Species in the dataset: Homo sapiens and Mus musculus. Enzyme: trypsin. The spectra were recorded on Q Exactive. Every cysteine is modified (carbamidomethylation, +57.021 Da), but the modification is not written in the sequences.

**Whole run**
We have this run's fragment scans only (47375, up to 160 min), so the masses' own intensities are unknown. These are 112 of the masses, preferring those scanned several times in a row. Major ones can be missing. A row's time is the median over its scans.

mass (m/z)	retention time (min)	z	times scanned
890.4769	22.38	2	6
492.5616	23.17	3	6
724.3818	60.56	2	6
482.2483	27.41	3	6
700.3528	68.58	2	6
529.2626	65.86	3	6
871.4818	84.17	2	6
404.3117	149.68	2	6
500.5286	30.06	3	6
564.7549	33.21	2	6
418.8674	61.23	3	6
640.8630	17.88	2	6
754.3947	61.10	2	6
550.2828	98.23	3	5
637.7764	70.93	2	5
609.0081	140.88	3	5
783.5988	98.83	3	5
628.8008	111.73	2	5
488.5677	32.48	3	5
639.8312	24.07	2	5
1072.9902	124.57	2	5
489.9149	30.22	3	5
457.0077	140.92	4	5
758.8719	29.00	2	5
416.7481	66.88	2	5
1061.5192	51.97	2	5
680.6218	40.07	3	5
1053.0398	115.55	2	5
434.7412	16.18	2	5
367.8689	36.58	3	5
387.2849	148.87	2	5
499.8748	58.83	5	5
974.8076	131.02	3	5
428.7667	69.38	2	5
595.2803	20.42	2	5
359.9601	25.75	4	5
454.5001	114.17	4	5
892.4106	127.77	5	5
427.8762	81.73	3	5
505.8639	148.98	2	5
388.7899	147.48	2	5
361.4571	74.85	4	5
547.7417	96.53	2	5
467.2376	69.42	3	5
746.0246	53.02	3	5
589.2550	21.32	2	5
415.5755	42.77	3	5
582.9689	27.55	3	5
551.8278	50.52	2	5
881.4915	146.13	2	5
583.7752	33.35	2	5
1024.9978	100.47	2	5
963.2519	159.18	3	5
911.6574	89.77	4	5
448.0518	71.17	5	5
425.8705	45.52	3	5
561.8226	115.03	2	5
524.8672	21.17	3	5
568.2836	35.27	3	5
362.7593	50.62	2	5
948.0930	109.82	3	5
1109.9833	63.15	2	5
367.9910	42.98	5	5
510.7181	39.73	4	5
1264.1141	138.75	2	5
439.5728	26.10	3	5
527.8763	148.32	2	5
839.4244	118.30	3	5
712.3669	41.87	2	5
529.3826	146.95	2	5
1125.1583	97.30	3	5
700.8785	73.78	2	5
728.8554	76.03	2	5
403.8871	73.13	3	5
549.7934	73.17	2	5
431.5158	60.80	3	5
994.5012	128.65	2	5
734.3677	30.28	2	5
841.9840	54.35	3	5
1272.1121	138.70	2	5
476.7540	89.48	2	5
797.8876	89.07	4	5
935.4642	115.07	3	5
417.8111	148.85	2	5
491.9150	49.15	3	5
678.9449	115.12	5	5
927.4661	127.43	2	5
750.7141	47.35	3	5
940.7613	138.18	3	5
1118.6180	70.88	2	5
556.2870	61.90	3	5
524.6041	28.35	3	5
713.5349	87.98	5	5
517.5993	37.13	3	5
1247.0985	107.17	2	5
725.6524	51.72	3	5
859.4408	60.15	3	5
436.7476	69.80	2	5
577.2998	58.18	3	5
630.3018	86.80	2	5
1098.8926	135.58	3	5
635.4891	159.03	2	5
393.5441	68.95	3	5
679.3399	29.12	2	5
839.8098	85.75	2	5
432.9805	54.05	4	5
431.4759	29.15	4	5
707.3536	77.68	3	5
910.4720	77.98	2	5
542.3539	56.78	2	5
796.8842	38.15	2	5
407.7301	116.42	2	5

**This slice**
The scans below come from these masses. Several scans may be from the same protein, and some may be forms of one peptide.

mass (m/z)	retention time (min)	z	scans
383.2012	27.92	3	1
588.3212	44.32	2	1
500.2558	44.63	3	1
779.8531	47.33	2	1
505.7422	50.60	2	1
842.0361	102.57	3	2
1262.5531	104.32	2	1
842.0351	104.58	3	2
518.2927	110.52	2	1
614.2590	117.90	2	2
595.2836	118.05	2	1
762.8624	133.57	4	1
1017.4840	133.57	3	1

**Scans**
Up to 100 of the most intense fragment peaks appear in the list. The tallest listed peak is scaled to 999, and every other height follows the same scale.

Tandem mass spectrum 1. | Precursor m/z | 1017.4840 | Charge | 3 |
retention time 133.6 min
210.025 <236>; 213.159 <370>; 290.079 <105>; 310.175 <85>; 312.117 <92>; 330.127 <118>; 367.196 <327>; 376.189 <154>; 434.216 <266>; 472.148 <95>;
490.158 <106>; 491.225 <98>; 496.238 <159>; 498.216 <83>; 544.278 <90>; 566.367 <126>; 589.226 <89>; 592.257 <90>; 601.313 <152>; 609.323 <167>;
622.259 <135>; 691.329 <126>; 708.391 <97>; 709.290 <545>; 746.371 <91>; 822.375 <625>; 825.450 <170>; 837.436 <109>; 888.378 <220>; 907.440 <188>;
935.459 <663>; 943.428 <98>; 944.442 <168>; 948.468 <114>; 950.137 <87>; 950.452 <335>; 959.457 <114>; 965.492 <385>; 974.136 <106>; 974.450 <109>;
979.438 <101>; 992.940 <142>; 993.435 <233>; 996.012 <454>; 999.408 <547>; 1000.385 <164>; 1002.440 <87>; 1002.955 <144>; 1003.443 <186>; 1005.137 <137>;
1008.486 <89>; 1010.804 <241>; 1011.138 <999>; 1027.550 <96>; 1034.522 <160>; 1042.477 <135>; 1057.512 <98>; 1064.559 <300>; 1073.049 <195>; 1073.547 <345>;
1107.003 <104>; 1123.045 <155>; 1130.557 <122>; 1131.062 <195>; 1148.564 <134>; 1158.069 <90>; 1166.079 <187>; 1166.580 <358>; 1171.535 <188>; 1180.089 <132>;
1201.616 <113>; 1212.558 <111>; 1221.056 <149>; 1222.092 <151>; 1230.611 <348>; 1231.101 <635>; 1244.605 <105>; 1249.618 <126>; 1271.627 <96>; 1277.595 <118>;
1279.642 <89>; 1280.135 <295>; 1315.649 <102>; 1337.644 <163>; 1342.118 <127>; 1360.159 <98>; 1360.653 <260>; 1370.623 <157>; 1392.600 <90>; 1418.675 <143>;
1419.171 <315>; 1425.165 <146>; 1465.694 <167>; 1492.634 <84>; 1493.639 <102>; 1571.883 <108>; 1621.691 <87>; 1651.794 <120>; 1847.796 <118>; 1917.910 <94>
Best candidate: EAECVEADSGRLSSELNHVQEVLEGYK with an M+2 precursor, probability 0.99
Peak identities: 310.175 [y2]; 367.196 [y3]; 496.238 [y4]; 609.323 [y5]; 708.391 [y6]; 837.436 [y7]; 965.492 [y8]; 1064.559 [y9]; 1201.616 [y10]; 601.313 [y10²⁺]; 1315.649 [y11]; 1073.049 [y19²⁺]; 1130.557 [y20²⁺]; 1166.079 [y21²⁺]; 1230.611 [y22²⁺]; 1280.135 [y23²⁺]; 1360.159 [y24²⁺]; 330.127 [b3]; 490.158 [b4]; 589.226 [b5]; 1847.796 [b17]; 992.940 [b18²⁺]; 1042.477 [b19²⁺]; 948.468 [y8-NH3]; 1222.092 [y22-NH3²⁺]; 1271.627 [y23-NH3²⁺]; 312.117 [b3-H2O]; 472.148 [b4-H2O]; 1010.804 [precursor-H2O³⁺]; 1011.138 [precursor-NH3³⁺]; 993.435 [b18²⁺ isotope]; 1073.547 [y19²⁺ isotope]; 1131.062 [y20²⁺ isotope]; 1166.580 [y21²⁺ isotope]; 1360.653 [y24²⁺ isotope]

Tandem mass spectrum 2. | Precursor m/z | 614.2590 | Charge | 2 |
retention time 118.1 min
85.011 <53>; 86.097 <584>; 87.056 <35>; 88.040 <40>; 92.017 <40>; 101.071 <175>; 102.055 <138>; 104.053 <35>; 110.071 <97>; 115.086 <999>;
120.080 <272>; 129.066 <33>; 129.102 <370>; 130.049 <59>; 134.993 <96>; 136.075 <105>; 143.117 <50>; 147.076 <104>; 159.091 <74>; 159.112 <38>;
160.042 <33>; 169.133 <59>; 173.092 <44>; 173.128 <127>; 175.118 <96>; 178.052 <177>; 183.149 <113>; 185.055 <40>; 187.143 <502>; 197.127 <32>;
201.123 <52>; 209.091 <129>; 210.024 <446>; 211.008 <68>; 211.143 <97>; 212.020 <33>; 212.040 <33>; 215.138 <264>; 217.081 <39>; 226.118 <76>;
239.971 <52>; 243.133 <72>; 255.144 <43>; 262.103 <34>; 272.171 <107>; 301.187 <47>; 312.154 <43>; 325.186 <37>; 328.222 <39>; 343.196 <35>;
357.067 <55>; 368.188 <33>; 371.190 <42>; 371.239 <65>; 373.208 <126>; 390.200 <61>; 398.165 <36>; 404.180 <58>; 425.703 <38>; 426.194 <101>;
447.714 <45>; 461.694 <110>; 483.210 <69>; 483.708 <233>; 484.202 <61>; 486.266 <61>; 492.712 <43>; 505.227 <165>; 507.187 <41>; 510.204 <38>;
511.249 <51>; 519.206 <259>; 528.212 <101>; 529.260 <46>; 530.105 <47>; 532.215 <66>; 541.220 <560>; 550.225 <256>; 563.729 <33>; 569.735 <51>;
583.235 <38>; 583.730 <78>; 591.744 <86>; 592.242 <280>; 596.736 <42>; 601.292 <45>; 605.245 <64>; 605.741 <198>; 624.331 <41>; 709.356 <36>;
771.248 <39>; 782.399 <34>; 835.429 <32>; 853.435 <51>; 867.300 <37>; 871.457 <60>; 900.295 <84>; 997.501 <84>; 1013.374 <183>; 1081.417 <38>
Best candidate: TLLEQLDDDQ + a calcium ion in place of two protons (+37.947 Da) (site open), probability 0.60
From: Pre-mRNA-processing factor 40 homolog A (PRPF40A, O75400, Homo sapiens), if the peptide is right
Peak identities: 147.076 [y1]; 262.103 [y2]; 530.105 [y4]; 771.248 [y6]; 900.295 [y7]; 1013.374 [y8]; 215.138 [b2]; 328.222 [b3]; 1081.417 [b9]; 129.066 [y1-H2O]; 130.049 [y1-NH3]; 197.127 [b2-H2O]; 187.143 [a2]; 605.245 [precursor-H2O²⁺]; 605.741 [precursor-NH3²⁺]; 371.190 [internal-LEQ]; 86.097 [L/I immonium]; 88.040 [D immonium]; 101.071 [Q immonium]; 102.055 [E immonium]

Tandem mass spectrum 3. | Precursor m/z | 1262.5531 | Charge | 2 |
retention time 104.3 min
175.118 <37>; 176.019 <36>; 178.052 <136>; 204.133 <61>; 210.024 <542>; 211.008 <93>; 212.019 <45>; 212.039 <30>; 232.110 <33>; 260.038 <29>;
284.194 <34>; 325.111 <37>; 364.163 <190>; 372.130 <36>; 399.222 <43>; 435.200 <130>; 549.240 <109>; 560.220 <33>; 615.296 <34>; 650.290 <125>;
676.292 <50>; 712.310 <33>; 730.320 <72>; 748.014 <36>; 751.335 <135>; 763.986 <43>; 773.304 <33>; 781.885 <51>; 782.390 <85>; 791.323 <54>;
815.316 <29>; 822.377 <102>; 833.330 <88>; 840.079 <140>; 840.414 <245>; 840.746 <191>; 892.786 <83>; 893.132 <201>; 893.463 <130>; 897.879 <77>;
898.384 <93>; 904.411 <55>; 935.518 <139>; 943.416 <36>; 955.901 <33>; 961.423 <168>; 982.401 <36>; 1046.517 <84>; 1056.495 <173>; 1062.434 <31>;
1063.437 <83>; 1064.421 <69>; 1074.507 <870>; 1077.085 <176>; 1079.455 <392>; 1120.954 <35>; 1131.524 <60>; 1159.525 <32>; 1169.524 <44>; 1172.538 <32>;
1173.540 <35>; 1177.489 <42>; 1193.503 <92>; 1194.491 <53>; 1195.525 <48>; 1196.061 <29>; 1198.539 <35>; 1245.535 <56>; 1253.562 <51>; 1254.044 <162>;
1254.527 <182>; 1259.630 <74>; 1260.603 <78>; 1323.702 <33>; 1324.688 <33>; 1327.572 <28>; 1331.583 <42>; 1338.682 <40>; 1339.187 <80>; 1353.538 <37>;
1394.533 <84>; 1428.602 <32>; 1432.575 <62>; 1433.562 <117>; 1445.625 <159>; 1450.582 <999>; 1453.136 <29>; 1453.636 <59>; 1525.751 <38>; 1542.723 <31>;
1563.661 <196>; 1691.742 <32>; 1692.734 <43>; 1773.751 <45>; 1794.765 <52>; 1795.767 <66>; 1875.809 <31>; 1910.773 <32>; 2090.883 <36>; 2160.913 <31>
Best candidate: LLDSEDCKLPCNPCATTNACGK, probability 0.99
Peak identities: 204.133 [y2]; 364.163 [y3]; 435.200 [y4]; 549.240 [y5]; 650.290 [y6]; 751.335 [y7]; 822.377 [y8]; 982.401 [y9]; 1079.455 [y10]; 1193.503 [y11]; 1353.538 [y12]; 1450.582 [y13]; 1563.661 [y14]; 1691.742 [y15]; 833.330 [b7]; 961.423 [b8]; 1074.507 [b9]; 1331.583 [b11]; 1445.625 [b12]; 1773.751 [b15]; 2160.913 [b19]; 1062.434 [y10-NH3]; 1432.575 [y13-H2O]; 1433.562 [y13-NH3]; 815.316 [b7-H2O]; 943.416 [b8-H2O]; 1056.495 [b9-H2O]; 1428.602 [b12-NH3]; 1046.517 [a9]; 372.130 [internal-PCN]; 1692.734 [y15 isotope]

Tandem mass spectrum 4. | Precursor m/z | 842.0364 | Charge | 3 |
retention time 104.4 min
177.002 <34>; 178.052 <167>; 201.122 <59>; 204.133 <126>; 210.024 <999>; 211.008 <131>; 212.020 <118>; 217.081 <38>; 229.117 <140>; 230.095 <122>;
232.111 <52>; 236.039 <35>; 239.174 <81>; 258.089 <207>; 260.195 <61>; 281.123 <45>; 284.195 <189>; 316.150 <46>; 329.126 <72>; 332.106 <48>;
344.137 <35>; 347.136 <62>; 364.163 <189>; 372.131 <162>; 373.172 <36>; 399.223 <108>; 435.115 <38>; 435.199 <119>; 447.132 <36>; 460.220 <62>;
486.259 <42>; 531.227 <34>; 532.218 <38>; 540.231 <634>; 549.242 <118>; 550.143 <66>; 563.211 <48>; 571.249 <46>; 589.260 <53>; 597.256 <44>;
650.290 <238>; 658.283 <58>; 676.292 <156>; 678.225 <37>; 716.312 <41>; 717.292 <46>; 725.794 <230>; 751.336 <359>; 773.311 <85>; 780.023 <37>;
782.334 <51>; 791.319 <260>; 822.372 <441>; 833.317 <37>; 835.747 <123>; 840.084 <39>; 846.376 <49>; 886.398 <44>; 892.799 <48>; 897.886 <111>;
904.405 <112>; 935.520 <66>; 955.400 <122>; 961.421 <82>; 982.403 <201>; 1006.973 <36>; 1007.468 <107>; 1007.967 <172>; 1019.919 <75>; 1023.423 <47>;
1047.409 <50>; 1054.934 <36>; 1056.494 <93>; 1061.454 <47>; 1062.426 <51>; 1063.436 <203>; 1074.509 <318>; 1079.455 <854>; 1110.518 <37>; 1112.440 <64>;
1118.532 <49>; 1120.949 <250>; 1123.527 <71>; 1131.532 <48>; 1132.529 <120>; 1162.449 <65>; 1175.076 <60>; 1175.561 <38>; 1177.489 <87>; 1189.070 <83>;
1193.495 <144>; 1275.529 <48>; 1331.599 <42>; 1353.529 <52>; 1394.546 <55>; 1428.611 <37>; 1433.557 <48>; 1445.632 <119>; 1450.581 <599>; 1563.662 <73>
The same neutral mass as scan 3, at another charge and at about the same time. Shared peaks include scan 3's y7, y8, y9, y10, y11, y12, y13 and y14.
Best candidate: LLDSEDCKLPCNPCATTNACGK, probability 0.98
Peak identities: 204.133 [y2]; 364.163 [y3]; 435.199 [y4]; 549.242 [y5]; 650.290 [y6]; 751.336 [y7]; 822.372 [y8]; 982.403 [y9]; 1079.455 [y10]; 540.231 [y10²⁺]; 1193.495 [y11]; 597.256 [y11²⁺]; 1353.529 [y12]; 1450.581 [y13]; 725.794 [y13²⁺]; 1563.662 [y14]; 782.334 [y14²⁺]; 846.376 [y15²⁺]; 961.421 [b8]; 1074.509 [b9]; 1331.599 [b11]; 1445.632 [b12]; 347.136 [y3-NH3]; 532.218 [y5-NH3]; 1061.454 [y10-H2O]; 1062.426 [y10-NH3]; 531.227 [y10-H2O²⁺]; 1433.557 [y13-NH3]; 1056.494 [b9-H2O]; 1428.611 [b12-NH3]; 201.122 [internal-LD-CO]; 217.081 [internal-SE]; 229.117 [internal-LD]; 230.095 [internal-PC-CO]; 258.089 [internal-PC]; 316.150 [internal-LDS]; 329.126 [internal-PCA]; 332.106 [internal-DSE]; 372.131 [internal-PCN]; 447.132 [internal-DSED]

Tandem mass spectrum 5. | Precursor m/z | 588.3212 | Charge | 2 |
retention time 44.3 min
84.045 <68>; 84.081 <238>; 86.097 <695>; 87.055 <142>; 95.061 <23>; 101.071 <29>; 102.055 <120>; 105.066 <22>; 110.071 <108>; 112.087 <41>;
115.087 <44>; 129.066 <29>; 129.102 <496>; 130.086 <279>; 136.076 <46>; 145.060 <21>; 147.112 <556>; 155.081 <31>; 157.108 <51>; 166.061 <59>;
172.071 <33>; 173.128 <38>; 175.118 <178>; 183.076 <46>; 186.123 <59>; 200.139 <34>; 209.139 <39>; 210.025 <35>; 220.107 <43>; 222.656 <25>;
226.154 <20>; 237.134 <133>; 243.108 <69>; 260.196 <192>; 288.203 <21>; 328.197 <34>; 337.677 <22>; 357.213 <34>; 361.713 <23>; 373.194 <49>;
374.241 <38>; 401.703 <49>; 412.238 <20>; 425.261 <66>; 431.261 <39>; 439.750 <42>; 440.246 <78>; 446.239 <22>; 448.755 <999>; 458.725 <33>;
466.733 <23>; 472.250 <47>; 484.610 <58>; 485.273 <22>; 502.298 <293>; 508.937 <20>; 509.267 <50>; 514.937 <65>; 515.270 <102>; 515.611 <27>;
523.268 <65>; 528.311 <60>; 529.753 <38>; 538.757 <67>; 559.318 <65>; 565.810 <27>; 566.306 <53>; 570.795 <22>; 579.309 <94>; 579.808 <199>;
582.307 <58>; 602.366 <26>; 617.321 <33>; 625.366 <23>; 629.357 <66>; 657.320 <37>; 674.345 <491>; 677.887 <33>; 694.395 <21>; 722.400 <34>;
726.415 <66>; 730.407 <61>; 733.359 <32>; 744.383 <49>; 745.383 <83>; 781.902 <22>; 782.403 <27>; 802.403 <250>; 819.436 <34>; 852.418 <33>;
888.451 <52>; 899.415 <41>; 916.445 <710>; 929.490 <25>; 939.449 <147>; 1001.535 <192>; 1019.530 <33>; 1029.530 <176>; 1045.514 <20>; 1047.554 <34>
Best candidate: RSTTLDAGNIK, probability 0.99
From: Pre-mRNA-processing factor 40 homolog A (PRPF40A, O75400, Homo sapiens)
Peak identities: 147.112 [y1]; 260.196 [y2]; 374.241 [y3]; 431.261 [y4]; 502.298 [y5]; 617.321 [y6]; 730.407 [y7]; 1019.530 [y10]; 446.239 [b4]; 559.318 [b5]; 674.345 [b6]; 337.677 [b6²⁺]; 745.383 [b7]; 373.194 [b7²⁺]; 802.403 [b8]; 401.703 [b8²⁺]; 916.445 [b9]; 458.725 [b9²⁺]; 1029.530 [b10]; 515.270 [b10²⁺]; 129.102 [y1-H2O]; 130.086 [y1-NH3]; 357.213 [y3-NH3]; 485.273 [y5-NH3]; 1001.535 [y10-H2O]; 657.320 [b6-NH3]; 899.415 [b9-NH3]; 888.451 [a9]; 579.309 [precursor-H2O²⁺]; 579.808 [precursor-NH3²⁺]; 101.071 [internal-AG-CO]; 129.066 [internal-AG]; 172.071 [internal-GN]; 243.108 [internal-AGN]; 84.081 [K-NH3 immonium]; 86.097 [L/I immonium]; 87.055 [N immonium]; 112.087 [R-NH3 immonium]

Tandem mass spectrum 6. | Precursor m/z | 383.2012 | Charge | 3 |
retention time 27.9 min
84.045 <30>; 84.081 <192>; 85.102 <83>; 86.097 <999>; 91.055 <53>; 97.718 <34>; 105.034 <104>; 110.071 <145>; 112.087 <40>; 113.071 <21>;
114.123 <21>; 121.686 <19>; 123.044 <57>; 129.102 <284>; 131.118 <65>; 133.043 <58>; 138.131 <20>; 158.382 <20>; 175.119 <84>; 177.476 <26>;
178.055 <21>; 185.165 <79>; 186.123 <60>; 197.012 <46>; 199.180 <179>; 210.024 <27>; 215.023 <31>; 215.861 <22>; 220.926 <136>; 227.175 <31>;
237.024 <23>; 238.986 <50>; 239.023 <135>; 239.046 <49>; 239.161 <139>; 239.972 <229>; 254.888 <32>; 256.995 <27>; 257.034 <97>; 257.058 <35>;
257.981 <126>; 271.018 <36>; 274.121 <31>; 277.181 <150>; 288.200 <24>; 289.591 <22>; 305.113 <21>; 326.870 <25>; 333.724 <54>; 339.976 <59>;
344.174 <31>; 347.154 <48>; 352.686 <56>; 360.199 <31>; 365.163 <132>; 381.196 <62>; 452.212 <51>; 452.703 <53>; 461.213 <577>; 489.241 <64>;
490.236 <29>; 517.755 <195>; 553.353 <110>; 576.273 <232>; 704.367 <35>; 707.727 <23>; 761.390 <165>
Best candidate: ILCGKSENAR, probability 0.99
Peak identities: 175.119 [y1]; 360.199 [y3]; 489.241 [y4]; 576.273 [y5]; 704.367 [y6]; 352.686 [y6²⁺]; 761.390 [y7]; 381.196 [y7²⁺]; 461.213 [y8²⁺]; 517.755 [y9²⁺]; 227.175 [b2]; 344.174 [y6-NH3²⁺]; 452.212 [y8-H2O²⁺]; 452.703 [y8-NH3²⁺]; 199.180 [a2]; 186.123 [internal-GK]; 274.121 [internal-LC]; 84.045 [E-H2O immonium]; 84.081 [K-NH3 immonium]; 86.097 [L/I immonium]; 112.087 [R-NH3 immonium]; 133.043 [C(cam) immonium]

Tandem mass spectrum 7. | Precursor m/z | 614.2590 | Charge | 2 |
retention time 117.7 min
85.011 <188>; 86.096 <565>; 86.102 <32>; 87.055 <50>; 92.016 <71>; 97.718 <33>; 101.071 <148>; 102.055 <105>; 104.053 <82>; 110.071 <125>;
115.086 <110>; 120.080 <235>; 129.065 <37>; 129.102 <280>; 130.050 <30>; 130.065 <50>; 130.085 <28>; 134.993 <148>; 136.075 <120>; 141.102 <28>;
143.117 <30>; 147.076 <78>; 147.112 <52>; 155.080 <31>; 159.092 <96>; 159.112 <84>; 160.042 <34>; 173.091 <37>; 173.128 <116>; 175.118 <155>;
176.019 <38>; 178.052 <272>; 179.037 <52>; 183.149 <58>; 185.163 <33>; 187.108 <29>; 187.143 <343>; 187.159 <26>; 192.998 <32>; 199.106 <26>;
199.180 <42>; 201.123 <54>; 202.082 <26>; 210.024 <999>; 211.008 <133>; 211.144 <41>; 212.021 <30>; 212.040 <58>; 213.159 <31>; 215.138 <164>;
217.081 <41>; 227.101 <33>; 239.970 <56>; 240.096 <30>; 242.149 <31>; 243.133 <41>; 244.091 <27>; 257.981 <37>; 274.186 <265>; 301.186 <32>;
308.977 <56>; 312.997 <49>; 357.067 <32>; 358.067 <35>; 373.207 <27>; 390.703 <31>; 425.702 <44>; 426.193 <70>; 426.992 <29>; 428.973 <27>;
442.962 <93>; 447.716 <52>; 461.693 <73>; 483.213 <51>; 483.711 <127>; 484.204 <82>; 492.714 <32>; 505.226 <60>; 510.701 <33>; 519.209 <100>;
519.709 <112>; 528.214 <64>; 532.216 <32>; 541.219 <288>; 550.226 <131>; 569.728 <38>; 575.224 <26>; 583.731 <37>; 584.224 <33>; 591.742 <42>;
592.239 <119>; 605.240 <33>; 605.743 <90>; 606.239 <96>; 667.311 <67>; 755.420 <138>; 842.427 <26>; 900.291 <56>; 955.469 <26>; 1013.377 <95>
Best candidate: no confident match

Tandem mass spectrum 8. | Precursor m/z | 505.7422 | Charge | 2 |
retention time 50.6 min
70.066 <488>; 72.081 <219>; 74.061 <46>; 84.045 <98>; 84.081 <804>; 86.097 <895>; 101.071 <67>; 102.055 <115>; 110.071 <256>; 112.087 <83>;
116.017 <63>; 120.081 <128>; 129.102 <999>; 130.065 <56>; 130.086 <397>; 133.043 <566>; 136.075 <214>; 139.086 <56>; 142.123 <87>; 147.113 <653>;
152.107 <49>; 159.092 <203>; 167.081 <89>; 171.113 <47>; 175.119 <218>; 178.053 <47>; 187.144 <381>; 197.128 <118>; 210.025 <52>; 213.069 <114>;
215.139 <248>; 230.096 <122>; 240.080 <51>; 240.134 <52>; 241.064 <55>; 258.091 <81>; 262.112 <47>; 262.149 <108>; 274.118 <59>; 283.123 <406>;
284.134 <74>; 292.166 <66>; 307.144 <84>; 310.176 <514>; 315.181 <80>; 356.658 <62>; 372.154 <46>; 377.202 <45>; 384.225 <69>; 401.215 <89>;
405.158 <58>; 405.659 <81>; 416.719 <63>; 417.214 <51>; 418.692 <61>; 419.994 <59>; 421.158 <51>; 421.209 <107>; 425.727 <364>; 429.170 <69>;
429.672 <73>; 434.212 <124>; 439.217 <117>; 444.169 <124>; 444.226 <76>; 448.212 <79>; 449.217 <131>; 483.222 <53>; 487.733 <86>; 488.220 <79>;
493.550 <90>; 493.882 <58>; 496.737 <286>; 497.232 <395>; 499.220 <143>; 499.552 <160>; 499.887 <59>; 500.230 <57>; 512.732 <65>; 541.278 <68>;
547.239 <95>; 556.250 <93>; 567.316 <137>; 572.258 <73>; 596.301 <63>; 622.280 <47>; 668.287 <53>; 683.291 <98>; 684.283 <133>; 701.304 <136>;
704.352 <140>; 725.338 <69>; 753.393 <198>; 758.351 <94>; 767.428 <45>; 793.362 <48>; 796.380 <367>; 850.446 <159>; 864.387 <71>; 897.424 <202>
Best candidate: CPWKEYK, probability 0.99
From: Pre-mRNA-processing factor 40 homolog A (PRPF40A, O75400, Homo sapiens) (or a close relative)
Peak identities: 147.113 [y1]; 310.176 [y2]; 439.217 [y3]; 567.316 [y4]; 753.393 [y5]; 377.202 [y5²⁺]; 850.446 [y6]; 425.727 [y6²⁺]; 258.091 [b2]; 444.169 [b3]; 572.258 [b4]; 701.304 [b5]; 129.102 [y1-H2O]; 130.086 [y1-NH3]; 292.166 [y2-H2O]; 421.209 [y3-H2O]; 416.719 [y6-H2O²⁺]; 417.214 [y6-NH3²⁺]; 240.080 [b2-H2O]; 683.291 [b5-H2O]; 684.283 [b5-NH3]; 133.043 [a1]; 230.096 [a2]; 496.737 [precursor-H2O²⁺]; 497.232 [precursor-NH3²⁺]; 444.226 [internal-WKE]; 541.278 [internal-PWKE]; 70.066 [P immonium]; 84.045 [E-H2O immonium]; 84.081 [K-NH3 immonium]; 102.055 [E immonium]; 136.075 [Y immonium]; 159.092 [W immonium]

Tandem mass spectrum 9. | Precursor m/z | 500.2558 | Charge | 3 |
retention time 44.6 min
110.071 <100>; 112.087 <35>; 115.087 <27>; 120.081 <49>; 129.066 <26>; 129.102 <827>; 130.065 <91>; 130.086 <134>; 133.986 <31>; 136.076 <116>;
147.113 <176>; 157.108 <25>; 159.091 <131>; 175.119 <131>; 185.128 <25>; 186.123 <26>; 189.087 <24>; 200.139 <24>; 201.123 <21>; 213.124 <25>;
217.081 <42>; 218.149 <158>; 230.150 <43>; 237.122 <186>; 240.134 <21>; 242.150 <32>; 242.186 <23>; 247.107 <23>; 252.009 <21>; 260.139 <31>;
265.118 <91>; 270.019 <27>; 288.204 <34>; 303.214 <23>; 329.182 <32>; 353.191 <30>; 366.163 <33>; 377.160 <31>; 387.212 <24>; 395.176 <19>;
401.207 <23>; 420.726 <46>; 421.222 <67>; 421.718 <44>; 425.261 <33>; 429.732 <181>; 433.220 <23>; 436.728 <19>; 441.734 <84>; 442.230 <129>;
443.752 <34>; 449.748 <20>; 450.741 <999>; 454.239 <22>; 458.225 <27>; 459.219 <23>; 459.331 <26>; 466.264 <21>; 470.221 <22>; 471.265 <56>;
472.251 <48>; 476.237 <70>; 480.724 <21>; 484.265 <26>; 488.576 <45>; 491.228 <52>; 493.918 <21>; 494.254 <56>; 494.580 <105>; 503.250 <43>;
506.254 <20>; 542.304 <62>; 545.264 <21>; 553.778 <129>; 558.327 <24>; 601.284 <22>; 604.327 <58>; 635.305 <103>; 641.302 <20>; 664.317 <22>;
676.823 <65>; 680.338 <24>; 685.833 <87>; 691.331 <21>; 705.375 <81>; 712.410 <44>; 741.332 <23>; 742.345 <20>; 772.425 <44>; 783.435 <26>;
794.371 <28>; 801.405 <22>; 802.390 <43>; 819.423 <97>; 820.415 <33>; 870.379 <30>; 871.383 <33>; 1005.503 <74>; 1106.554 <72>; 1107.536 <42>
Best candidate: KTYTWNTKEEAK, probability 0.99
From: Pre-mRNA-processing factor 40 homolog A (PRPF40A, O75400, Homo sapiens)
Peak identities: 147.113 [y1]; 218.149 [y2]; 476.237 [y4]; 604.327 [y5]; 705.375 [y6]; 353.191 [y6²⁺]; 819.423 [y7]; 1005.503 [y8]; 503.250 [y8²⁺]; 1106.554 [y9]; 553.778 [y9²⁺]; 635.305 [y10²⁺]; 685.833 [y11²⁺]; 230.150 [b2]; 494.254 [b4]; 680.338 [b5]; 794.371 [b6]; 641.302 [b10²⁺]; 676.823 [b11²⁺]; 129.102 [y1-H2O]; 130.086 [y1-NH3]; 200.139 [y2-H2O]; 201.123 [y2-NH3]; 329.182 [y3-H2O]; 458.225 [y4-H2O]; 801.405 [y7-H2O]; 802.390 [y7-NH3]; 401.207 [y7-H2O²⁺]; 545.264 [y9-NH3²⁺]; 213.124 [b2-NH3]; 466.264 [a4]; 494.580 [precursor-NH3³⁺]; 366.163 [internal-TYT]; 136.076 [Y immonium]; 159.091 [W immonium]

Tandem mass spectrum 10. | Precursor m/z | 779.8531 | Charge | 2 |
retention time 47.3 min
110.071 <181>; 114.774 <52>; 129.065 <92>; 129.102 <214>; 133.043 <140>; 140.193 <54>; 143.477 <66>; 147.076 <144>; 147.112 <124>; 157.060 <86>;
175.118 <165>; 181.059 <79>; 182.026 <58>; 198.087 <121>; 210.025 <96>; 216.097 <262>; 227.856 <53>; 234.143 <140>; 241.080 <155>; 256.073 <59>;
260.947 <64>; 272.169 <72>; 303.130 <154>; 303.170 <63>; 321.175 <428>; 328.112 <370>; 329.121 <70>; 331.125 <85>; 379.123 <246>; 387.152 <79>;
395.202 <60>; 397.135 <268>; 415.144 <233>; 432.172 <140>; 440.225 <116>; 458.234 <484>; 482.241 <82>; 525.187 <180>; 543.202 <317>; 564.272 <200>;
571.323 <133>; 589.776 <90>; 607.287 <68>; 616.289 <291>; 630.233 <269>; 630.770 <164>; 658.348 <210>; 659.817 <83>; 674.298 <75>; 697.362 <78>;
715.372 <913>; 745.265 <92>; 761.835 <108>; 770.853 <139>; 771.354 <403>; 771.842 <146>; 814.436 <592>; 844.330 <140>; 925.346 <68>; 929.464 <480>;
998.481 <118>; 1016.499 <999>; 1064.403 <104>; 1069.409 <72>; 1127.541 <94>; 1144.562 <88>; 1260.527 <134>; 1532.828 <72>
Best candidate: [Gln->pyro-Glu]-QESSQSDVGSLHSSK, probability 0.99
From: Transcription factor 7-like 2 (TCF7L2, Q9NQB0, Homo sapiens)
Peak identities: 147.112 [y1]; 234.143 [y2]; 321.175 [y3]; 458.234 [y4]; 571.323 [y5]; 658.348 [y6]; 715.372 [y7]; 814.436 [y8]; 929.464 [y9]; 1016.499 [y10]; 1144.562 [y11]; 616.289 [y12²⁺]; 659.817 [y13²⁺]; 241.080 [b2]; 328.112 [b3]; 415.144 [b4]; 543.202 [b5]; 630.233 [b6]; 745.265 [b7]; 844.330 [b8]; 129.102 [y1-H2O]; 303.170 [y3-H2O]; 440.225 [y4-H2O]; 697.362 [y7-H2O]; 998.481 [y10-H2O]; 1127.541 [y11-NH3]; 564.272 [y11-NH3²⁺]; 607.287 [y12-H2O²⁺]; 397.135 [b4-H2O]; 525.187 [b5-H2O]; 387.152 [a4]; 770.853 [precursor-H2O²⁺]; 198.087 [internal-SQ-H2O]; 216.097 [internal-SQ]; 303.130 [internal-SSQ]; 331.125 [internal-QSD]; 395.202 [internal-GSLH]; 432.172 [internal-ESSQ]; 110.071 [H immonium]

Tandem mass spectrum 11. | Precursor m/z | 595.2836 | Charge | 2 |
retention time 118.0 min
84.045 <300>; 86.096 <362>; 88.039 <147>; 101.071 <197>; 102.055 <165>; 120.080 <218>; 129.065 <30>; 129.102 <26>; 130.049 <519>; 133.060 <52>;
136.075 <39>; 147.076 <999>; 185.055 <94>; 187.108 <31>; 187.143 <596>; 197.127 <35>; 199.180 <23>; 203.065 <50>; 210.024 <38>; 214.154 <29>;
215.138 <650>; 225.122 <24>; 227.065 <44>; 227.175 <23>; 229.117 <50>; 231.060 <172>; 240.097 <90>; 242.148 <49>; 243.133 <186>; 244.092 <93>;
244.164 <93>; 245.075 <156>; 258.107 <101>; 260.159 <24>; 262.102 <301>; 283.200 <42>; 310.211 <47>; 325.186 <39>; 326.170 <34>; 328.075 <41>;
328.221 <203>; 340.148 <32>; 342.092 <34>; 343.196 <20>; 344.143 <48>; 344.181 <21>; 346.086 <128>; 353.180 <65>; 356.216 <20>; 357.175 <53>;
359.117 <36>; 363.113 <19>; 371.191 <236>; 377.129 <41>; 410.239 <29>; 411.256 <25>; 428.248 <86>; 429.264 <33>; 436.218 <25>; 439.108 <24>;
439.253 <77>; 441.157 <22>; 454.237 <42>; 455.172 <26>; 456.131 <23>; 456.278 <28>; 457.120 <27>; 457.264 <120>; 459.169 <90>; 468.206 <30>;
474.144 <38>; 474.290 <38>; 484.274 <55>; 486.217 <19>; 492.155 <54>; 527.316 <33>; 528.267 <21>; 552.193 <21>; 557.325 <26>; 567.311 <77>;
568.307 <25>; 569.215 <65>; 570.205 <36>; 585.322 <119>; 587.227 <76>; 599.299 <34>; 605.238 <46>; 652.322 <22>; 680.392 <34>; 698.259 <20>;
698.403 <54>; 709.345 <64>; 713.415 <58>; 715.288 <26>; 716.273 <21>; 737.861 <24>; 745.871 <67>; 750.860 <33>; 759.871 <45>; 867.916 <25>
Best candidate: TLLEQLDDDQ, probability 0.99
From: Pre-mRNA-processing factor 40 homolog A (PRPF40A, O75400, Homo sapiens)
Peak identities: 147.076 [y1]; 262.102 [y2]; 377.129 [y3]; 492.155 [y4]; 605.238 [y5]; 215.138 [b2]; 328.221 [b3]; 457.264 [b4]; 585.322 [b5]; 698.403 [b6]; 129.065 [y1-H2O]; 130.049 [y1-NH3]; 244.092 [y2-H2O]; 245.075 [y2-NH3]; 359.117 [y3-H2O]; 474.144 [y4-H2O]; 587.227 [y5-H2O]; 715.288 [y6-H2O]; 716.273 [y6-NH3]; 197.127 [b2-H2O]; 310.211 [b3-H2O]; 439.253 [b4-H2O]; 567.311 [b5-H2O]; 680.392 [b6-H2O]; 187.143 [a2]; 557.325 [a5]; 199.180 [internal-LL-CO]; 203.065 [internal-DD-CO]; 214.154 [internal-QL-CO]; 225.122 [internal-LE-H2O]; 227.175 [internal-LL]; 229.117 [internal-LD]; 231.060 [internal-DD]; 240.097 [internal-EQ-H2O]; 242.148 [internal-QL]; 243.133 [internal-LE]; 258.107 [internal-EQ]; 344.143 [internal-LDD]; 346.086 [internal-DDD]; 353.180 [internal-LEQ-H2O]; 356.216 [internal-LLE]; 357.175 [internal-QLD]; 371.191 [internal-LEQ]; 459.169 [internal-LDDD]; 484.274 [internal-LLEQ]; 486.217 [internal-EQLD]; 84.045 [E-H2O immonium]; 86.096 [L/I immonium]; 88.039 [D immonium]; 101.071 [Q immonium]; 102.055 [E immonium]

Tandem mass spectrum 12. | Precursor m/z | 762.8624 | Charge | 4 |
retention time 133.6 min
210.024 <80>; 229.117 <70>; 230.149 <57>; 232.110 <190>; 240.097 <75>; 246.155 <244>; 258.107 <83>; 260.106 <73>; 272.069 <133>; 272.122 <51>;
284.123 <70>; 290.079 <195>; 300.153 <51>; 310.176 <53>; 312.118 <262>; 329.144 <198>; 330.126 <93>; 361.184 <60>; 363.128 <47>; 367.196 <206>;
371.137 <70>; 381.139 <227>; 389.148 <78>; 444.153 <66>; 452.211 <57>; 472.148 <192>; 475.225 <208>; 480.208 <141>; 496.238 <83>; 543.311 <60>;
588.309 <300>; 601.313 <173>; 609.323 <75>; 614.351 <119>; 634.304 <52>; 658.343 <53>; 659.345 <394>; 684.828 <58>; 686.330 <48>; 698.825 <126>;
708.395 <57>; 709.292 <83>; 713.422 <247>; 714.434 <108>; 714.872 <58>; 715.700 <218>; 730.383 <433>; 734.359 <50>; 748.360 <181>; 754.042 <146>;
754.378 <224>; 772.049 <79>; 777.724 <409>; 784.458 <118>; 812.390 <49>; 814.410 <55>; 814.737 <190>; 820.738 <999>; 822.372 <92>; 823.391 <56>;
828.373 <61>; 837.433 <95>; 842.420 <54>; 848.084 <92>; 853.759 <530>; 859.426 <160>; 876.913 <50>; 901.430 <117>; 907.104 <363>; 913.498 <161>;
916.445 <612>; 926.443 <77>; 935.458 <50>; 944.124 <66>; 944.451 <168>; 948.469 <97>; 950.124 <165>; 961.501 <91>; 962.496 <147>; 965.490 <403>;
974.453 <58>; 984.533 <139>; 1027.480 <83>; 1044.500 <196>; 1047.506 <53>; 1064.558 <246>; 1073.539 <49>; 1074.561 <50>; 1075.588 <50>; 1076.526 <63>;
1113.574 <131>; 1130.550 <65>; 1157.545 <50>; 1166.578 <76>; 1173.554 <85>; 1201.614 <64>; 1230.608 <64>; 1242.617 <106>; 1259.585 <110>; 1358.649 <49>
Best candidate: EAECVEADSGRLSSELNHVQEVLEGYK, probability 0.99
Peak identities: 310.176 [y2]; 367.196 [y3]; 496.238 [y4]; 609.323 [y5]; 708.395 [y6]; 837.433 [y7]; 965.490 [y8]; 1064.558 [y9]; 1201.614 [y10]; 601.313 [y10²⁺]; 714.872 [y12²⁺]; 715.700 [y19³⁺]; 1130.550 [y20²⁺]; 754.042 [y20³⁺]; 777.724 [y21³⁺]; 1230.608 [y22²⁺]; 820.738 [y22³⁺]; 853.759 [y23³⁺]; 907.104 [y24³⁺]; 950.124 [y25³⁺]; 330.126 [b3]; 948.469 [y8-NH3]; 312.118 [b3-H2O]; 472.148 [b4-H2O]; 300.153 [internal-VEA]; 371.137 [internal-ECV-H2O]; 389.148 [internal-ECV]; 754.378 [y20³⁺ isotope]

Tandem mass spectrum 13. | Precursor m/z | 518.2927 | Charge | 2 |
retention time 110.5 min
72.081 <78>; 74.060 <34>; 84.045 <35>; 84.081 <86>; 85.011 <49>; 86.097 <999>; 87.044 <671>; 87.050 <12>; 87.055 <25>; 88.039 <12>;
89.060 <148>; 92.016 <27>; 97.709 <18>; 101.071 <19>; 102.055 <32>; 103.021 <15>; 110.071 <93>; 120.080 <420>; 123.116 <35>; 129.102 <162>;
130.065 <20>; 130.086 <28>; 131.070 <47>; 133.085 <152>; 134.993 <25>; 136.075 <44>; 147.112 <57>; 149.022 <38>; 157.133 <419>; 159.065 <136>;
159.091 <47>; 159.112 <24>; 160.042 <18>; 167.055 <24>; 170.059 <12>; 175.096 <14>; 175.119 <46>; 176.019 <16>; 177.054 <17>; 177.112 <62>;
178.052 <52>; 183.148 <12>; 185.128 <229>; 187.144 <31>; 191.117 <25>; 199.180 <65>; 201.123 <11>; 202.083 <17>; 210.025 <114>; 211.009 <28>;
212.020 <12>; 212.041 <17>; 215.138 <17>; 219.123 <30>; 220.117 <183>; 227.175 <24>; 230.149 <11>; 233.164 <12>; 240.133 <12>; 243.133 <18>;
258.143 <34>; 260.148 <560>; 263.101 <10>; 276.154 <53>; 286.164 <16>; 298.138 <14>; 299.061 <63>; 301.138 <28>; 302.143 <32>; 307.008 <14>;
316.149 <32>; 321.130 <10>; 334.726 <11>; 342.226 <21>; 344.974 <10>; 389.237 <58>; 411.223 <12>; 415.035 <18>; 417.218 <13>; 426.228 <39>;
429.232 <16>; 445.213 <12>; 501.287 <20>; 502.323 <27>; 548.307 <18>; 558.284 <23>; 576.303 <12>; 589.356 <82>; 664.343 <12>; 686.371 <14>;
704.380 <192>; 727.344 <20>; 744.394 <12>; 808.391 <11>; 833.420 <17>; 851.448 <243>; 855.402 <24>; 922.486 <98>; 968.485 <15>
Best candidate: LAFN[Deamidated]SLLEK, probability 0.99
From: Pre-mRNA-processing factor 40 homolog A (PRPF40A, O75400, Homo sapiens)
Peak identities: 147.112 [y1]; 276.154 [y2]; 389.237 [y3]; 502.323 [y4]; 589.356 [y5]; 704.380 [y6]; 851.448 [y7]; 426.228 [y7²⁺]; 922.486 [y8]; 185.128 [b2]; 129.102 [y1-H2O]; 130.086 [y1-NH3]; 258.143 [y2-H2O]; 686.371 [y6-H2O]; 417.218 [y7-H2O²⁺]; 157.133 [a2]; 199.180 [internal-LL-CO]; 201.123 [internal-SL]; 215.138 [internal-LE-CO]; 227.175 [internal-LL]; 243.133 [internal-LE]; 263.101 [internal-FN[Deamidated]]; 298.138 [internal-N[Deamidated]SL-H2O]; 316.149 [internal-N[Deamidated]SL]; 429.232 [internal-N[Deamidated]SLL]; 84.045 [E-H2O immonium]; 84.081 [K-NH3 immonium]; 86.097 [L/I immonium]; 102.055 [E immonium]; 120.080 [F immonium]

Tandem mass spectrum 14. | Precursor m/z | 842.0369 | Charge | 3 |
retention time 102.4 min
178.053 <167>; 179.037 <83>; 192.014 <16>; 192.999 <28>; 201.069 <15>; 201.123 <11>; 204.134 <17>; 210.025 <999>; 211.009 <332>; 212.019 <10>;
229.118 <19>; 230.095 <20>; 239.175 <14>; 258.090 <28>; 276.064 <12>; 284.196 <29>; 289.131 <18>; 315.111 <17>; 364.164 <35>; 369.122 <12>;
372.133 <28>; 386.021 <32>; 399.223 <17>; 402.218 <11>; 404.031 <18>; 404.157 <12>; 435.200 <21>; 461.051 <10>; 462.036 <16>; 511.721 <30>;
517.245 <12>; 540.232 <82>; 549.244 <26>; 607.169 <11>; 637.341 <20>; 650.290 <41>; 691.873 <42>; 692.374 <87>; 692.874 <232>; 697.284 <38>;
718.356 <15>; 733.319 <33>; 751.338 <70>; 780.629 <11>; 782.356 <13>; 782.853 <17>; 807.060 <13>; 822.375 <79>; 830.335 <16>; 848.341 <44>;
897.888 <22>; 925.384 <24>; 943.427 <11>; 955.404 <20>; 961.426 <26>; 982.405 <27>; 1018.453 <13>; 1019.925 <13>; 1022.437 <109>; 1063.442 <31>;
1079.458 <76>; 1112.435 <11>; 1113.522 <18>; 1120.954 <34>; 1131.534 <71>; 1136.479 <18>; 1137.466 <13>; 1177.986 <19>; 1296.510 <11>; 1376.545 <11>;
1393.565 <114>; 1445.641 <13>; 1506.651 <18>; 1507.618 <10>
Same precursor as scan 4, but 2 min earlier. Shared peaks include that scan's y4, y5, y6, y7, y8, y9, y10 and y10²⁺.
Best candidate: LLDSEDCKLPCNPCATTNACGK, probability 0.90
Peak identities: 204.134 [y2]; 364.164 [y3]; 435.200 [y4]; 549.244 [y5]; 650.290 [y6]; 751.338 [y7]; 822.375 [y8]; 982.405 [y9]; 1079.458 [y10]; 540.232 [y10²⁺]; 961.426 [b8]; 1445.641 [b12]

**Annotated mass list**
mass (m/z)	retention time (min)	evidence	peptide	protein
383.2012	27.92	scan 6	ILCGKSENAR	-
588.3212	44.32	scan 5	RSTTLDAGNIK	PRPF40A
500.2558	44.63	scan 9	KTYTWNTKEEAK	PRPF40A
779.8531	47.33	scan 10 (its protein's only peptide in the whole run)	[Gln->pyro-Glu]-QESSQSDVGSLHSSK	TCF7L2 (rests on one peptide)
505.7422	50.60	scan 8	CPWKEYK	PRPF40A (or a close relative)
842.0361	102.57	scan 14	LLDSEDCKLPCNPCATTNACGK	-
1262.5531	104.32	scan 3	LLDSEDCKLPCNPCATTNACGK	-
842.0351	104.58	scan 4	LLDSEDCKLPCNPCATTNACGK	-
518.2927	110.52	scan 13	LAFN[Deamidated]SLLEK	PRPF40A
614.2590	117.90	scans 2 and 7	TLLEQLDDDQ, carrying a calcium ion in place of two protons (+37.947 Da) at an undetermined site (uncertain)	PRPF40A, if the peptide is right
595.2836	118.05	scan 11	TLLEQLDDDQ	PRPF40A
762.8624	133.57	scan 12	EAECVEADSGRLSSELNHVQEVLEGYK	-
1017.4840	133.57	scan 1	EAECVEADSGRLSSELNHVQEVLEGYK with an M+2 precursor	-

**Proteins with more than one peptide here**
- Scans 5, 8, 9, 11 and 13: 5 peptides of Pre-mRNA-processing factor 40 homolog A (PRPF40A, O75400, Homo sapiens). These scans cover residues 185-191, 386-397, 708-727 and 948-957 of its 957 residues. 1 of the peptides could also come from a close relative. Scan 2 may belong here too.